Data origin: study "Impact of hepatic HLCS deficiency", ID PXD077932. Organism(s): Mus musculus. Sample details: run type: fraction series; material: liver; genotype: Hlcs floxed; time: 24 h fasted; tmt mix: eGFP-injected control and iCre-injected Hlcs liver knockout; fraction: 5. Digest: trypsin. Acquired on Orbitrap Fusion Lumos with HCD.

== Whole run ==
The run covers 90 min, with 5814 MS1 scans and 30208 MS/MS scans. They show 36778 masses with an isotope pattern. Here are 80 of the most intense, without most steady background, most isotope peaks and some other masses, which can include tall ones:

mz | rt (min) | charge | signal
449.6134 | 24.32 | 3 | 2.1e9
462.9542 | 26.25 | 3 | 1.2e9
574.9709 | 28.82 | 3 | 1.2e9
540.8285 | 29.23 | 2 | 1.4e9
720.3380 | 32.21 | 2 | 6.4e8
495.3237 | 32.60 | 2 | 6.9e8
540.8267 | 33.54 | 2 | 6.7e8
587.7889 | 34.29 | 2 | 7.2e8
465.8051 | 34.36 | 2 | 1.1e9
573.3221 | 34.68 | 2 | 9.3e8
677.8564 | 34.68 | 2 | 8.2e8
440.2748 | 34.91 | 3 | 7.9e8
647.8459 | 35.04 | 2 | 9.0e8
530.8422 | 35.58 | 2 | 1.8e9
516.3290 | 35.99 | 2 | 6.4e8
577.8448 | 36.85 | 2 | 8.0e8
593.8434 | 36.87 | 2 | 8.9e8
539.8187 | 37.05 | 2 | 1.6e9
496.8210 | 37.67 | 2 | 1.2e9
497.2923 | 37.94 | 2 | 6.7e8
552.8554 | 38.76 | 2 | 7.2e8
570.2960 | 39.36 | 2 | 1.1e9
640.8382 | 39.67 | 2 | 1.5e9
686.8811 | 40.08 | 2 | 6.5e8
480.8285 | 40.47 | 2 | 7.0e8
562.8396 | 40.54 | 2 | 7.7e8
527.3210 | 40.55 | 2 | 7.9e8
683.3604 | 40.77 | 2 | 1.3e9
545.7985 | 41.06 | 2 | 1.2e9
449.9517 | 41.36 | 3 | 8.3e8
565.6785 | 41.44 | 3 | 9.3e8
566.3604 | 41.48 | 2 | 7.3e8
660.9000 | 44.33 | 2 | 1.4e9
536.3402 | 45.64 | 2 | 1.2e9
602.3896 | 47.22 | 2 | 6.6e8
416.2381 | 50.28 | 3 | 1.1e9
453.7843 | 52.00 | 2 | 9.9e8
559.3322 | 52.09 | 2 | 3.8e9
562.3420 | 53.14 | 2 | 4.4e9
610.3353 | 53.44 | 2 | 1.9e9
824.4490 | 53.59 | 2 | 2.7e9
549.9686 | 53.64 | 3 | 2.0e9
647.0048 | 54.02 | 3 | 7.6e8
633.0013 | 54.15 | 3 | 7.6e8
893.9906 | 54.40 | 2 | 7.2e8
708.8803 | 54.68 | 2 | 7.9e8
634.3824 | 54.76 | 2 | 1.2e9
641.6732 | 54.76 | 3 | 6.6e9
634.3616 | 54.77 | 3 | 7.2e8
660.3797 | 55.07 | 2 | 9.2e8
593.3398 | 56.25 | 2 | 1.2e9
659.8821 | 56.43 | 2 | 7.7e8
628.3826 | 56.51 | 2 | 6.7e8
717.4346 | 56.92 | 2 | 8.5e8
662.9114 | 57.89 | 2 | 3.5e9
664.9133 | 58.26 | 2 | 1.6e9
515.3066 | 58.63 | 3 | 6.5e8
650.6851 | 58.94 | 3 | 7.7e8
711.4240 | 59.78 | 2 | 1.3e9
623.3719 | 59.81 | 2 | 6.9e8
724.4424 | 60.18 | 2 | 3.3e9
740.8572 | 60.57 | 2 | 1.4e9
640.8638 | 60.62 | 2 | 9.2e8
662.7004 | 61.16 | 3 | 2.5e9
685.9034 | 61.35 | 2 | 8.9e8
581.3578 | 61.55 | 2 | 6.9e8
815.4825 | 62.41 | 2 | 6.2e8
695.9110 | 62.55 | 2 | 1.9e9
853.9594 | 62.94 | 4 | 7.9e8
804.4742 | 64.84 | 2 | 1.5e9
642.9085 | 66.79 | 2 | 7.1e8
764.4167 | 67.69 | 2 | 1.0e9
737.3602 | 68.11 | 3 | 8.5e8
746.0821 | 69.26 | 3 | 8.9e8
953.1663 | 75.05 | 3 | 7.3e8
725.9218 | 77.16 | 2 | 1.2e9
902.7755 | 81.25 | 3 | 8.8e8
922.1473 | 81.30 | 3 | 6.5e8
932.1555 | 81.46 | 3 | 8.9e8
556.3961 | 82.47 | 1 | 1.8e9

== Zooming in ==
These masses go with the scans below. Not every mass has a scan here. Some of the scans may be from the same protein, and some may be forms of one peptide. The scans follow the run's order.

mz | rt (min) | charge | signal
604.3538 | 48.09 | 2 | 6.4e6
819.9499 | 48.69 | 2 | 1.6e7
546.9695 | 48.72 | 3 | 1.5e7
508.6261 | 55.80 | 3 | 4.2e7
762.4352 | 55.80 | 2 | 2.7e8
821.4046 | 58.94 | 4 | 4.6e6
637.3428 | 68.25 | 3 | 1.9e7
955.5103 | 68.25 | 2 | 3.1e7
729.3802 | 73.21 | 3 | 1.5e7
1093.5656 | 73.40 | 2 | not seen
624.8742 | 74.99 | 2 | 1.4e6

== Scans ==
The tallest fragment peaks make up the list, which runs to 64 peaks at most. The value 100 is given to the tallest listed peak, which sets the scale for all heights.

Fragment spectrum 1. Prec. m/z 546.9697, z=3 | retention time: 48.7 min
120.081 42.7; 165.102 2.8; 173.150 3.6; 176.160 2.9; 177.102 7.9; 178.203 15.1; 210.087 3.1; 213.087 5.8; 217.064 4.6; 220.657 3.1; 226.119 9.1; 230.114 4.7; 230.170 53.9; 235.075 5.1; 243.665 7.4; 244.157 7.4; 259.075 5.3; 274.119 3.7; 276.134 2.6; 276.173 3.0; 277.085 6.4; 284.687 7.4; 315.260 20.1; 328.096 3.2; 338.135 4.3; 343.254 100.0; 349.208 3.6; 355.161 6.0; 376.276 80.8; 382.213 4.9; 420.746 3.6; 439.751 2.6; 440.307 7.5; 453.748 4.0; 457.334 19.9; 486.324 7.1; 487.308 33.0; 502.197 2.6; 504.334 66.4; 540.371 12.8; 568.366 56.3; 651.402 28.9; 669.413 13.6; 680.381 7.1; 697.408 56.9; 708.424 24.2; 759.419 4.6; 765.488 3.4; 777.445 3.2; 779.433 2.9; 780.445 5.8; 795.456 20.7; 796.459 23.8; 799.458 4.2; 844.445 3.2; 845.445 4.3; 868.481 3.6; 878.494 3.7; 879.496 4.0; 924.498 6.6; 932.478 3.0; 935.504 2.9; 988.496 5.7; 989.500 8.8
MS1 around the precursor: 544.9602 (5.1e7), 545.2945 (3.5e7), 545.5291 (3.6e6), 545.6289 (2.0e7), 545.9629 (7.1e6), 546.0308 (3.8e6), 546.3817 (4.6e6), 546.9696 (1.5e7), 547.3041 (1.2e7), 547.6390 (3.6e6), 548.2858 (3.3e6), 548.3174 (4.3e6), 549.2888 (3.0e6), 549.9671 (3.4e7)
Annotated peaks: 120.081 is immonium F, 217.064 is int(M[Oxidation]S-H2O), 226.119 is int(PQ), 230.170 is tag ion, 235.075 is int(M[Oxidation]S), 244.157 is y2-NH3++, 259.075 is int(EM[Oxidation]-H2O), 276.134 is int(FQ), 277.085 is int(EM[Oxidation]), 315.260 is a1, 343.254 is b1, 355.161 is int(PQE), 376.276 is y1, 440.307 is b2, 486.324 is y2-H2O, 487.308 is y2-NH3, 502.197 is int(PQEM[Oxidation]), 504.334 is y2, 540.371 is a3, 568.366 is b3, 651.402 is y3, 669.413 is a4, 680.381 is b4-NH3, 697.408 is b4, 708.424 is y4, 777.445 is y5-H2O, 780.445 is b5-CH4SO, 795.456 is y5, 844.445 is b5, 878.494 is y6-CH4SO, 879.496 is y6-CH4SO M+1, 924.498 is b7-CH4SO, 988.496 is b7
Possible sequences:
1. [TMT6plex]-LPQEM[Oxidation]SGFQK[TMT6plex] - almost certain
Protein: Complement component receptor 1-like protein (Cr1l, Q64735)

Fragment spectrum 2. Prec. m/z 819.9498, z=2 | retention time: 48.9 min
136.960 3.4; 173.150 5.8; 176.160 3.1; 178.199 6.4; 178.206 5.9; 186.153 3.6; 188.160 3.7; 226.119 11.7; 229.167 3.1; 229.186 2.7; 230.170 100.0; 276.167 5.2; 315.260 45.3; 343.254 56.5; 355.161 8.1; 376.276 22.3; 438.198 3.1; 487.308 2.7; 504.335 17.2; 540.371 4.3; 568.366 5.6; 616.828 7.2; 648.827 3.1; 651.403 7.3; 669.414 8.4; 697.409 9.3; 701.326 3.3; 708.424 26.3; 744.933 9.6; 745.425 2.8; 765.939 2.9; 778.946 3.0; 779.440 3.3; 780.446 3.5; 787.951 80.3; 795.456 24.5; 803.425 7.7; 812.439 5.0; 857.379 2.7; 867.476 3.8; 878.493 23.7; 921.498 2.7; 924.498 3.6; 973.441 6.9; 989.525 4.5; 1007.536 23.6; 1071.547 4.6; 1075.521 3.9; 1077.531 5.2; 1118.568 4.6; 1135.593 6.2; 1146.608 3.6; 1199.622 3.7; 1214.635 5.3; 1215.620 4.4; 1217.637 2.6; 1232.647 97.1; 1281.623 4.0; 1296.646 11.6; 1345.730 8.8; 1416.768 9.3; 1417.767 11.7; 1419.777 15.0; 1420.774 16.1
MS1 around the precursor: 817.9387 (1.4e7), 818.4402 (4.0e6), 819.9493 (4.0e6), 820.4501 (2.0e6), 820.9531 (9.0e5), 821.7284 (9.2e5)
The same neutral mass as scan 1, at another charge and at about the same time. The peaks in common include that scan's b1, b3, b4, y1, y2, y3, y4 and y5.
Annotated peaks: 230.170 is tag ion, 315.260 is a1, 343.254 is b1, 355.161 is int(PQE), 376.276 is y1, 487.308 is y2-NH3, 504.335 is y2, 540.371 is a3, 568.366 is b3, 616.828 is y9-CH4SO++, 648.827 is y9++, 651.403 is y3, 669.414 is a4, 697.409 is b4, 708.424 is y4, 780.446 is b5-CH4SO, 787.951 is precursor-CH4SO++, 795.456 is y5, 867.476 is b6-CH4SO, 878.493 is y6-CH4SO, 924.498 is b7-CH4SO, 1007.536 is y7-CH4SO, 1135.593 is y8-CH4SO, 1199.622 is b9-CH4SO, 1232.647 is y9-CH4SO, 1296.646 is y9
Possible sequences:
1. [TMT6plex]-LPQEM[Oxidation]SGFQK[TMT6plex] - almost certain
Protein: Complement component receptor 1-like protein (Cr1l, Q64735)

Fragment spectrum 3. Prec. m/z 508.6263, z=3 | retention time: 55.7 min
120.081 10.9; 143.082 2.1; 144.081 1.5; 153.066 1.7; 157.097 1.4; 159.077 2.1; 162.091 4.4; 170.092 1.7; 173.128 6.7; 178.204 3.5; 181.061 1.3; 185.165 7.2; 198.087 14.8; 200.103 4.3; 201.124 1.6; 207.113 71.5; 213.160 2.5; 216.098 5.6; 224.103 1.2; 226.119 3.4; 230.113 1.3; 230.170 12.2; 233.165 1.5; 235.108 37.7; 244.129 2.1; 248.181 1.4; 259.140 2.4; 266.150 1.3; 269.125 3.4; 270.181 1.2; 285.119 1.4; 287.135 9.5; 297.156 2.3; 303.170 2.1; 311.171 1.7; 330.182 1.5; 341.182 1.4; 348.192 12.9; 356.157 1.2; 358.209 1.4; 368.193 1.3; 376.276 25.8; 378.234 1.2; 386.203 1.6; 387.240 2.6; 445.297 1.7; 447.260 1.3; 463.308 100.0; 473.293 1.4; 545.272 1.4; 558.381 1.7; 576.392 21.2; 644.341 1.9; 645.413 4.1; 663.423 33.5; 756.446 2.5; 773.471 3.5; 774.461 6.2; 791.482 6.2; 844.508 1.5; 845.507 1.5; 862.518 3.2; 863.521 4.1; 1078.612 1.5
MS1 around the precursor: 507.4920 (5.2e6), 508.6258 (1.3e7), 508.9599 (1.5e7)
Annotated peaks: 120.081 is immonium F, 143.082 is int(AA), 157.097 is int(VG), 159.077 is int(SA), 173.128 is int(SL-CO), 185.165 is int(LV-CO), 198.087 is int(QS-H2O), 200.103 is int(AQ), 201.124 is int(SL), 207.113 is a2, 213.160 is int(LV), 216.098 is int(QS), 226.119 is int(VGS-H2O), 230.113 is int(SAA), 230.170 is tag ion, 235.108 is b2, 244.129 is int(VGS), 269.125 is int(AQS-H2O), 270.181 is int(LVG), 287.135 is int(AQS), 330.182 is b3-H2O, 348.192 is b3, 376.276 is y1, 387.240 is y5-H2O++, 445.297 is y2-H2O, 447.260 is b4, 463.308 is y2, 558.381 is y3-H2O, 576.392 is y3, 644.341 is b7-H2O, 645.413 is y4-H2O, 663.423 is y4, 773.471 is y5-H2O, 774.461 is y5-NH3, 791.482 is y5, 844.508 is y6-H2O, 845.507 is y6-H2O M+1, 862.518 is y6
Possible sequences:
1. SFLVGSAAQSLSK[TMT6plex] - almost certain
Protein: Peroxisomal acyl-coenzyme A oxidase 1 (Acox1, Q9R0H0)

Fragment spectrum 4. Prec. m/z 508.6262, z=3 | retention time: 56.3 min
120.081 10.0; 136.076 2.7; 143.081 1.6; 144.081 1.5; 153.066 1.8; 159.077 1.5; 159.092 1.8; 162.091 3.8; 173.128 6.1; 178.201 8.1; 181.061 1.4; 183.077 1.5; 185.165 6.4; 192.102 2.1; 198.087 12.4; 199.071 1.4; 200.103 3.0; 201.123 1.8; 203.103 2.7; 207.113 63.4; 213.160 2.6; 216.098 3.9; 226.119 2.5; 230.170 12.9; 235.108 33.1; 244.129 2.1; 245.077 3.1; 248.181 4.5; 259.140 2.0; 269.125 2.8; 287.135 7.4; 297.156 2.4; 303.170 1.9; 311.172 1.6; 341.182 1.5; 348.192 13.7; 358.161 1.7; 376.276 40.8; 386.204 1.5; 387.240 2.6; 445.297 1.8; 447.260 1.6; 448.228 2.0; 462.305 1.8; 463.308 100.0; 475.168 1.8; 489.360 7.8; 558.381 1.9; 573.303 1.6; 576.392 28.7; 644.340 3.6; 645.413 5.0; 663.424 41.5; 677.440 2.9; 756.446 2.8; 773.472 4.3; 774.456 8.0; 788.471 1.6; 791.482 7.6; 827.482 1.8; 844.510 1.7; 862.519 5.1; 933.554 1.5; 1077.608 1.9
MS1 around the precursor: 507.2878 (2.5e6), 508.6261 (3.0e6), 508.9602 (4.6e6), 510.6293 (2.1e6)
Same precursor as scan 3. The peaks in common include scan 3's b3, b4, y1, y2, y3, y4, y5 and y6.
Annotated peaks: 120.081 is immonium F, 143.081 is int(AA), 159.077 is int(SA), 173.128 is int(SL-CO), 185.165 is int(LV-CO), 198.087 is int(QS-H2O), 200.103 is int(AQ), 201.123 is int(SL), 207.113 is a2, 213.160 is int(LV), 216.098 is int(QS), 226.119 is int(VGS-H2O), 230.170 is tag ion, 235.108 is b2, 244.129 is int(VGS), 269.125 is int(AQS-H2O), 287.135 is int(AQS), 348.192 is b3, 376.276 is y1, 387.240 is y5-H2O++, 445.297 is y2-H2O, 447.260 is b4, 463.308 is y2, 558.381 is y3-H2O, 573.303 is b6-H2O, 576.392 is y3, 644.340 is b7-H2O, 645.413 is y4-H2O, 663.424 is y4, 773.472 is y5-H2O, 774.456 is y5-NH3, 791.482 is y5, 844.510 is y6-H2O, 862.519 is y6, 933.554 is y7, 1077.608 is y9
Possible sequences:
1. SFLVGSAAQSLSK[TMT6plex] - almost certain
Protein: Peroxisomal acyl-coenzyme A oxidase 1 (Acox1, Q9R0H0)

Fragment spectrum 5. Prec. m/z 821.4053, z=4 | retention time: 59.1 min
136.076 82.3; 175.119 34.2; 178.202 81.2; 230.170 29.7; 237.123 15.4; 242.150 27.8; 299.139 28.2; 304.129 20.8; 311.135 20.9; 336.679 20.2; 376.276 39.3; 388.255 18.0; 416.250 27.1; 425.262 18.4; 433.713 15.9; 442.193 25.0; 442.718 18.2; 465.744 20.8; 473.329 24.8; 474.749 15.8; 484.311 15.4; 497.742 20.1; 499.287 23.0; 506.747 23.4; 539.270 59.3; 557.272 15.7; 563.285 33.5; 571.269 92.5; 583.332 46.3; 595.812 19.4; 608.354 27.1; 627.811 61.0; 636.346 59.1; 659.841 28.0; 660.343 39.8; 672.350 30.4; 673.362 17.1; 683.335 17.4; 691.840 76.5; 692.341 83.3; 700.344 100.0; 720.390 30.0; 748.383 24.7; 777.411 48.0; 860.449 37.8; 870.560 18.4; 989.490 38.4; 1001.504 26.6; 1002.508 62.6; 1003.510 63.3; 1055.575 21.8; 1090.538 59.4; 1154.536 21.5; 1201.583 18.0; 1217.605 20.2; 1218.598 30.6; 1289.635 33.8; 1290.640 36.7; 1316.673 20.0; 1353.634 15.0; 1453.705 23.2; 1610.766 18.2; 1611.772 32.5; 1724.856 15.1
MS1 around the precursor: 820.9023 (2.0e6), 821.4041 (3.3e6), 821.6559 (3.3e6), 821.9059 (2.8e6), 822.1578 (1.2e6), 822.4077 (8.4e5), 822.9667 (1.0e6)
Annotated peaks: 136.076 is immonium Y, 175.119 is y1, 230.170 is tag ion, 388.255 is a1, 416.250 is b1, 425.262 is y3, 433.713 is b5-H2O++, 442.193 is int(PSQE), 442.718 is b5++, 497.742 is b6-H2O++, 499.287 is b2-CH4SO, 506.747 is b6++, 563.285 is b2, 571.269 is b7++, 583.332 is y5, 627.811 is b8++, 636.346 is b3-CH4SO, 672.350 is a3, 683.335 is int(PSQELQ), 691.840 is b9++, 692.341 is b9++ M+1, 700.344 is b3, 720.390 is y6, 748.383 is b10++, 777.411 is y7, 860.449 is y8-CH4SO, 989.490 is y9-CH4SO, 1090.538 is y10-CH4SO, 1154.536 is y10, 1218.598 is y11-CH4SO, 1289.635 is y12-CH4SO, 1290.640 is y12-CH4SO M+1, 1353.634 is y12, 1610.766 is y15-CH4SO, 1611.772 is y15-CH4SO M+1
Possible sequences:
1. [TMT6plex]-WM[Oxidation]HPSQELQIIGTYAQTEM[Oxidation]GHGTHLR - almost certain
Protein: Peroxisomal acyl-coenzyme A oxidase 1 (Acox1, Q9R0H0)

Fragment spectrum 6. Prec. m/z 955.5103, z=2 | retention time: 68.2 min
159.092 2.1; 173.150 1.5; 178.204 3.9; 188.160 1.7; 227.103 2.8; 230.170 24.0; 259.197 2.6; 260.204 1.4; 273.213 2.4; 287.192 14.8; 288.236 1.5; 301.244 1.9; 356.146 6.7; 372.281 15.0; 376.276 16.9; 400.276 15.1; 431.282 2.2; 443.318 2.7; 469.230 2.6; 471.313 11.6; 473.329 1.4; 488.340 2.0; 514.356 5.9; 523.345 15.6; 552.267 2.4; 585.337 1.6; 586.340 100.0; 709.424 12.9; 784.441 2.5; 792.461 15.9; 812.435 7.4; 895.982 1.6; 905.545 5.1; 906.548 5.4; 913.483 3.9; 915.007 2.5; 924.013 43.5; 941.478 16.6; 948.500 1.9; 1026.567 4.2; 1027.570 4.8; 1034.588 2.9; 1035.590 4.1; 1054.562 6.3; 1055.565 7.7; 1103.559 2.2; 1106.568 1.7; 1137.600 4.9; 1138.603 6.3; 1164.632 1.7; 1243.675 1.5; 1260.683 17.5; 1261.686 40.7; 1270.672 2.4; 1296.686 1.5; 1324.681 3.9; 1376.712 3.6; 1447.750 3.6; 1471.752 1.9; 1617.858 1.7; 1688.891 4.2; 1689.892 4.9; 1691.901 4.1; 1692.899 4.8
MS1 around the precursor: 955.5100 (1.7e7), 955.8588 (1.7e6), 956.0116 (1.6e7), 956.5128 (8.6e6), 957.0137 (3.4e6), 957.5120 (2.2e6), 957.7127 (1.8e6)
Annotated peaks: 159.092 is immonium W, 227.103 is int(PE), 230.170 is tag ion, 259.197 is a1, 287.192 is b1, 356.146 is int(PEE), 372.281 is a2, 376.276 is y1, 400.276 is b2, 443.318 is a3, 469.230 is int(PEEI), 471.313 is b3, 523.345 is y2, 586.340 is b4, 709.424 is y3, 784.441 is a6, 792.461 is y4-CH4SO, 812.435 is b6, 905.545 is y5-CH4SO, 906.548 is y5-CH4SO M+1, 913.483 is a7, 941.478 is b7, 1026.567 is a8, 1027.570 is a8 M+1, 1034.588 is y6-CH4SO, 1054.562 is b8, 1055.565 is b8 M+1, 1137.600 is b9-CH4SO, 1138.603 is b9-CH4SO M+1, 1260.683 is y8-CH4SO, 1324.681 is y8
Possible sequences:
1. [TMT6plex]-GIADPEEIM[Oxidation]WFK[TMT6plex] - almost certain
Protein: Peroxisomal acyl-coenzyme A oxidase 1 (Acox1, Q9R0H0)

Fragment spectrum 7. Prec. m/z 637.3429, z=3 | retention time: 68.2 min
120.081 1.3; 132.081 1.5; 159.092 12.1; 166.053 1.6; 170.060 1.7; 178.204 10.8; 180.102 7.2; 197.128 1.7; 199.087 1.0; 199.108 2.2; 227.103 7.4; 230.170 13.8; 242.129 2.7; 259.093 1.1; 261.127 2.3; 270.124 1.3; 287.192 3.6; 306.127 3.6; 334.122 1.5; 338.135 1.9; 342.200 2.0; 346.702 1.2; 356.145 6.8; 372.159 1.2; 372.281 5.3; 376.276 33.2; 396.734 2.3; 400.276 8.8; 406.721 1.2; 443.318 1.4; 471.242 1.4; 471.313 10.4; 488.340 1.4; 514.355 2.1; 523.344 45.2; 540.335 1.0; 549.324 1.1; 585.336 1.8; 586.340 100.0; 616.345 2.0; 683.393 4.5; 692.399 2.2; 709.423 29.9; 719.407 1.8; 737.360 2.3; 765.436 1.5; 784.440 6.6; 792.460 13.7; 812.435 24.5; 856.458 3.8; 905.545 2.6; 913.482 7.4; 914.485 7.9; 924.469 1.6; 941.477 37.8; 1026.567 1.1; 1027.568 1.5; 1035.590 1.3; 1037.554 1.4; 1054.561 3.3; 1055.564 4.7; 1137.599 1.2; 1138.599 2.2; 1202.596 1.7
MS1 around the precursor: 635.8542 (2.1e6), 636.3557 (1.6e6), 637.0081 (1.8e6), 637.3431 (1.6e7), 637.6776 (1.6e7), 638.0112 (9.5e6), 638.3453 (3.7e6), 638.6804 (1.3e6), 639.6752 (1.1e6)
Same neutral mass as scan 6, at another charge and at about the same time. Shared peaks include that scan's b3, b4, b6, b7, b8, y1, y2 and y3.
Annotated peaks: 120.081 is immonium F, 159.092 is immonium W, 199.108 is int(PE-CO), 227.103 is int(PE), 230.170 is tag ion, 259.093 is int(EE), 261.127 is int(IM[Oxidation]), 287.192 is b1, 306.127 is int(M[Oxidation]W-CO), 334.122 is int(M[Oxidation]W), 338.135 is int(PEE-H2O), 346.702 is y3-NH3++, 356.145 is int(PEE), 372.281 is a2, 376.276 is y1, 400.276 is b2, 443.318 is a3, 471.313 is b3, 523.344 is y2, 586.340 is b4, 683.393 is b5, 692.399 is y3-NH3, 709.423 is y3, 784.440 is a6, 792.460 is y4-CH4SO, 812.435 is b6, 856.458 is y4, 905.545 is y5-CH4SO, 913.482 is a7, 914.485 is a7 M+1, 941.477 is b7, 1026.567 is a8, 1054.561 is b8, 1137.599 is b9-CH4SO
Possible sequences:
1. [TMT6plex]-GIADPEEIM[Oxidation]WFK[TMT6plex] - almost certain
Protein: Peroxisomal acyl-coenzyme A oxidase 1 (Acox1, Q9R0H0)

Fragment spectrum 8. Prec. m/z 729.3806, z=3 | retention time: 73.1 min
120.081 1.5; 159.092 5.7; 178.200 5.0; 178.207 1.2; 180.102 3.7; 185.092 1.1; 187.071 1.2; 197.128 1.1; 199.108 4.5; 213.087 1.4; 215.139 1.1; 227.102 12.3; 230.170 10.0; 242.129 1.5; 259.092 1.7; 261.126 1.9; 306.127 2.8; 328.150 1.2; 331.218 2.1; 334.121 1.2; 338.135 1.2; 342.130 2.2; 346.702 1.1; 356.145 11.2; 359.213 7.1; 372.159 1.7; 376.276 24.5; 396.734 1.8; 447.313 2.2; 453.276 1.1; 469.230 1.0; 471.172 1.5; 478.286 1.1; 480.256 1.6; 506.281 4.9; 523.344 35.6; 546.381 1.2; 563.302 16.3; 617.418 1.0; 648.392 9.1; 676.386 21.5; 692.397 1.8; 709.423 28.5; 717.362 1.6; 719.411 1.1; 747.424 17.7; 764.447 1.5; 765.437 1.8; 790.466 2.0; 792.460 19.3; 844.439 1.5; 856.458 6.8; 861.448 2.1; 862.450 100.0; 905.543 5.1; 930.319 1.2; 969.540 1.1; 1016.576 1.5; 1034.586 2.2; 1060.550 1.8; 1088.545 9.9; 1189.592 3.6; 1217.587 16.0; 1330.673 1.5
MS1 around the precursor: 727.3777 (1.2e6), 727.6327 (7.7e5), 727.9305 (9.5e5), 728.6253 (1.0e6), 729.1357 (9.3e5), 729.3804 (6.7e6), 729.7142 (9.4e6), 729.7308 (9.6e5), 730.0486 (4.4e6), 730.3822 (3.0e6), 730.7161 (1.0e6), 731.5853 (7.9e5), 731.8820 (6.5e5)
Compared with scan 7, the neutral mass is about 276.11 Da heavier. The peaks in common include that scan's y1, y2, y3 and y4. Moved by the same mass: scan 7's b1 to 563.302 (b3 here), b2 to 676.386 (b4 here), b3 to 747.424 (b5 here), b4 to 862.450 (b6 here), b6 to 1088.545 (b8 here).
Annotated peaks: 120.081 is immonium F, 159.092 is immonium W, 185.092 is int(DP-CO), 187.071 is int(AD), 199.108 is int(PE-CO), 213.087 is int(DP), 227.102 is int(PE), 230.170 is tag ion, 259.092 is int(EE), 261.126 is int(IM[Oxidation]), 306.127 is int(M[Oxidation]W-CO), 331.218 is a1, 334.121 is int(M[Oxidation]W), 338.135 is int(PEE-H2O), 342.130 is int(DPE), 346.702 is y3-NH3++, 356.145 is int(PEE), 359.213 is b1, 376.276 is y1, 469.230 is int(PEEI), 471.172 is int(DPEE), 478.286 is a2, 506.281 is b2, 523.344 is y2, 563.302 is b3, 648.392 is a4, 676.386 is b4, 692.397 is y3-NH3, 709.423 is y3, 747.424 is b5, 792.460 is y4-CH4SO, 844.439 is b6-H2O, 856.458 is y4, 862.450 is b6, 905.543 is y5-CH4SO, 969.540 is y5, 1034.586 is y6-CH4SO, 1060.550 is a8, 1088.545 is b8, 1189.592 is a9, 1217.587 is b9, 1330.673 is b10
Possible sequences:
1. [TMT6plex]-EFGIADPEEIM[Oxidation]WFK[TMT6plex] - almost certain
Protein: Peroxisomal acyl-coenzyme A oxidase 1 (Acox1, Q9R0H0)

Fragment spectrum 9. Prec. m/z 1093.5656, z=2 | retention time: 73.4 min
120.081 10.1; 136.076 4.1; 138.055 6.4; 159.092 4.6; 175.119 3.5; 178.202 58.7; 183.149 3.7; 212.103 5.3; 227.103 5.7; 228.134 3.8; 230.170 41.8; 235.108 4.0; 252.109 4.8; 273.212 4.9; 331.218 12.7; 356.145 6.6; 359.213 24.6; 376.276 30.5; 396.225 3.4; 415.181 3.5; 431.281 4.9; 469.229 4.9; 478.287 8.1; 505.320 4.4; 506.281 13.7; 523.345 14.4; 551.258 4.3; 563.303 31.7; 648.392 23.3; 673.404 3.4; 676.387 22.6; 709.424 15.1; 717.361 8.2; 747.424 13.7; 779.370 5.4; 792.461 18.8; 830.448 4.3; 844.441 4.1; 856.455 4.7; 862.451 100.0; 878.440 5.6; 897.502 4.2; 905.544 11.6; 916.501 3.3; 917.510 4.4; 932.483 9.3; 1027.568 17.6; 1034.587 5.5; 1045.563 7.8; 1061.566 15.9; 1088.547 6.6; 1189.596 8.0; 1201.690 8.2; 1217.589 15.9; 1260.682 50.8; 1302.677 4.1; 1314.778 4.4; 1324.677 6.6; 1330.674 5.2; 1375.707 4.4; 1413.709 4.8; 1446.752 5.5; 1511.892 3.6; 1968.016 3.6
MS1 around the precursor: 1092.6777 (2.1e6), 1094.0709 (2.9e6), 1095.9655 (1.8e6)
Same neutral mass as scan 8, in a different charge state and at about the same time. Recurring here: that scan's b6, b8, b9, b10, y1, y2, y3 and y4.
Annotated peaks: 120.081 is immonium F, 159.092 is immonium W, 227.103 is int(PE), 230.170 is tag ion, 331.218 is a1, 356.145 is int(PEE), 359.213 is b1, 376.276 is y1, 469.229 is int(PEEI), 478.287 is a2, 506.281 is b2, 523.345 is y2, 563.303 is b3, 648.392 is a4, 676.387 is b4, 709.424 is y3, 747.424 is b5, 792.461 is y4-CH4SO, 844.441 is b6-H2O, 856.455 is y4, 862.451 is b6, 905.544 is y5-CH4SO, 1034.587 is y6-CH4SO, 1061.566 is precursor-CH4SO++, 1088.547 is b8, 1189.596 is a9, 1217.589 is b9, 1260.682 is y8-CH4SO, 1302.677 is a10, 1324.677 is y8, 1330.674 is b10, 1375.707 is y9-CH4SO, 1413.709 is b11-CH4SO, 1446.752 is y10-CH4SO
Possible sequences:
1. [TMT6plex]-EFGIADPEEIM[Oxidation]WFK[TMT6plex] - almost certain
Protein: Peroxisomal acyl-coenzyme A oxidase 1 (Acox1, Q9R0H0)

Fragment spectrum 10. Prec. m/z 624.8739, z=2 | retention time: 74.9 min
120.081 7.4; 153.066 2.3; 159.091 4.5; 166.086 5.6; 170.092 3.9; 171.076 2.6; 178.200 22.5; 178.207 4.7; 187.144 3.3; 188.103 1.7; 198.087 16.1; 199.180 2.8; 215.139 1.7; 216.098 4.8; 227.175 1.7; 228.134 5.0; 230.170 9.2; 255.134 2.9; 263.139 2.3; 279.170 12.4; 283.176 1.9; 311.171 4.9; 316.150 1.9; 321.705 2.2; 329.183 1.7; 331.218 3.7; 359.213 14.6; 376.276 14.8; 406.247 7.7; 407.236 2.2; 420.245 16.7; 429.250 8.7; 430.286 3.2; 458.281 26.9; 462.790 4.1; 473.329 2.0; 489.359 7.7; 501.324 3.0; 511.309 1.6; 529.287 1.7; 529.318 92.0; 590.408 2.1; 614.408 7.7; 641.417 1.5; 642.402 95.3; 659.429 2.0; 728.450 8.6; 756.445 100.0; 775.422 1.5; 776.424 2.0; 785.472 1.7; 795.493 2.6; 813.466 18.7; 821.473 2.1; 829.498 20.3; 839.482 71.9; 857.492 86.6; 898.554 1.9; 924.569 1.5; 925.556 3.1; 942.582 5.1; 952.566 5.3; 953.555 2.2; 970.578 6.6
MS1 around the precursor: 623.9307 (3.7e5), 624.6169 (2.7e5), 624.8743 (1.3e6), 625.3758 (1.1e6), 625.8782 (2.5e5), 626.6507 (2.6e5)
Annotated peaks: 120.081 is immonium F, 166.086 is y1, 187.144 is int(TI-CO), 188.103 is int(NT-CO), 198.087 is int(NT-H2O), 199.180 is int(II-CO), 215.139 is int(TI), 216.098 is int(NT), 227.175 is int(II), 228.134 is int(LN), 230.170 is tag ion, 279.170 is y2, 311.171 is int(LNT-H2O), 329.183 is int(LNT), 331.218 is a1, 359.213 is b1, 430.286 is a2, 458.281 is b2, 501.324 is a3, 511.309 is b3-H2O, 529.318 is b3, 614.408 is a4, 642.402 is b4, 728.450 is a5, 756.445 is b5, 829.498 is a6, 839.482 is b6-H2O, 857.492 is b6, 942.582 is a7, 952.566 is b7-H2O, 953.555 is b7-NH3, 970.578 is b7
Possible sequences:
1. [TMT6plex]-EVALNTIIF - almost certain
Protein: Antithrombin-III (Serpinc1, P32261)

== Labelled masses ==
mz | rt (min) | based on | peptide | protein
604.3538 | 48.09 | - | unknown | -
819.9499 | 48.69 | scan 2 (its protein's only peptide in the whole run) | [TMT6plex]-LPQEM[Oxidation]SGFQK[TMT6plex] | Cr1l (rests on one peptide)
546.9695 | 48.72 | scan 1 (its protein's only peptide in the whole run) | [TMT6plex]-LPQEM[Oxidation]SGFQK[TMT6plex] | Cr1l (rests on one peptide)
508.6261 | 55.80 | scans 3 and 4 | SFLVGSAAQSLSK[TMT6plex] | Acox1
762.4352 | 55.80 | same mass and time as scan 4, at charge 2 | SFLVGSAAQSLSK[TMT6plex] | Acox1
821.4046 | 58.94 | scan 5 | [TMT6plex]-WM[Oxidation]HPSQELQIIGTYAQTEM[Oxidation]GHGTHLR | Acox1
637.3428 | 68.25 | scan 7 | [TMT6plex]-GIADPEEIM[Oxidation]WFK[TMT6plex] | Acox1
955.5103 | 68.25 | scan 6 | [TMT6plex]-GIADPEEIM[Oxidation]WFK[TMT6plex] | Acox1
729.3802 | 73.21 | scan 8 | [TMT6plex]-EFGIADPEEIM[Oxidation]WFK[TMT6plex] | Acox1
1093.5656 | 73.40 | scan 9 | [TMT6plex]-EFGIADPEEIM[Oxidation]WFK[TMT6plex] | Acox1
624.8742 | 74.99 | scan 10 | [TMT6plex]-EVALNTIIF | Serpinc1

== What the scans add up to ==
- Scans 3, 4, 5, 6, 7, 8 and 9: 4 peptides of Peroxisomal acyl-coenzyme A oxidase 1 (Acox1, Q9R0H0). These scans cover residues 76-89, 123-148 and 283-295 of its 661 residues.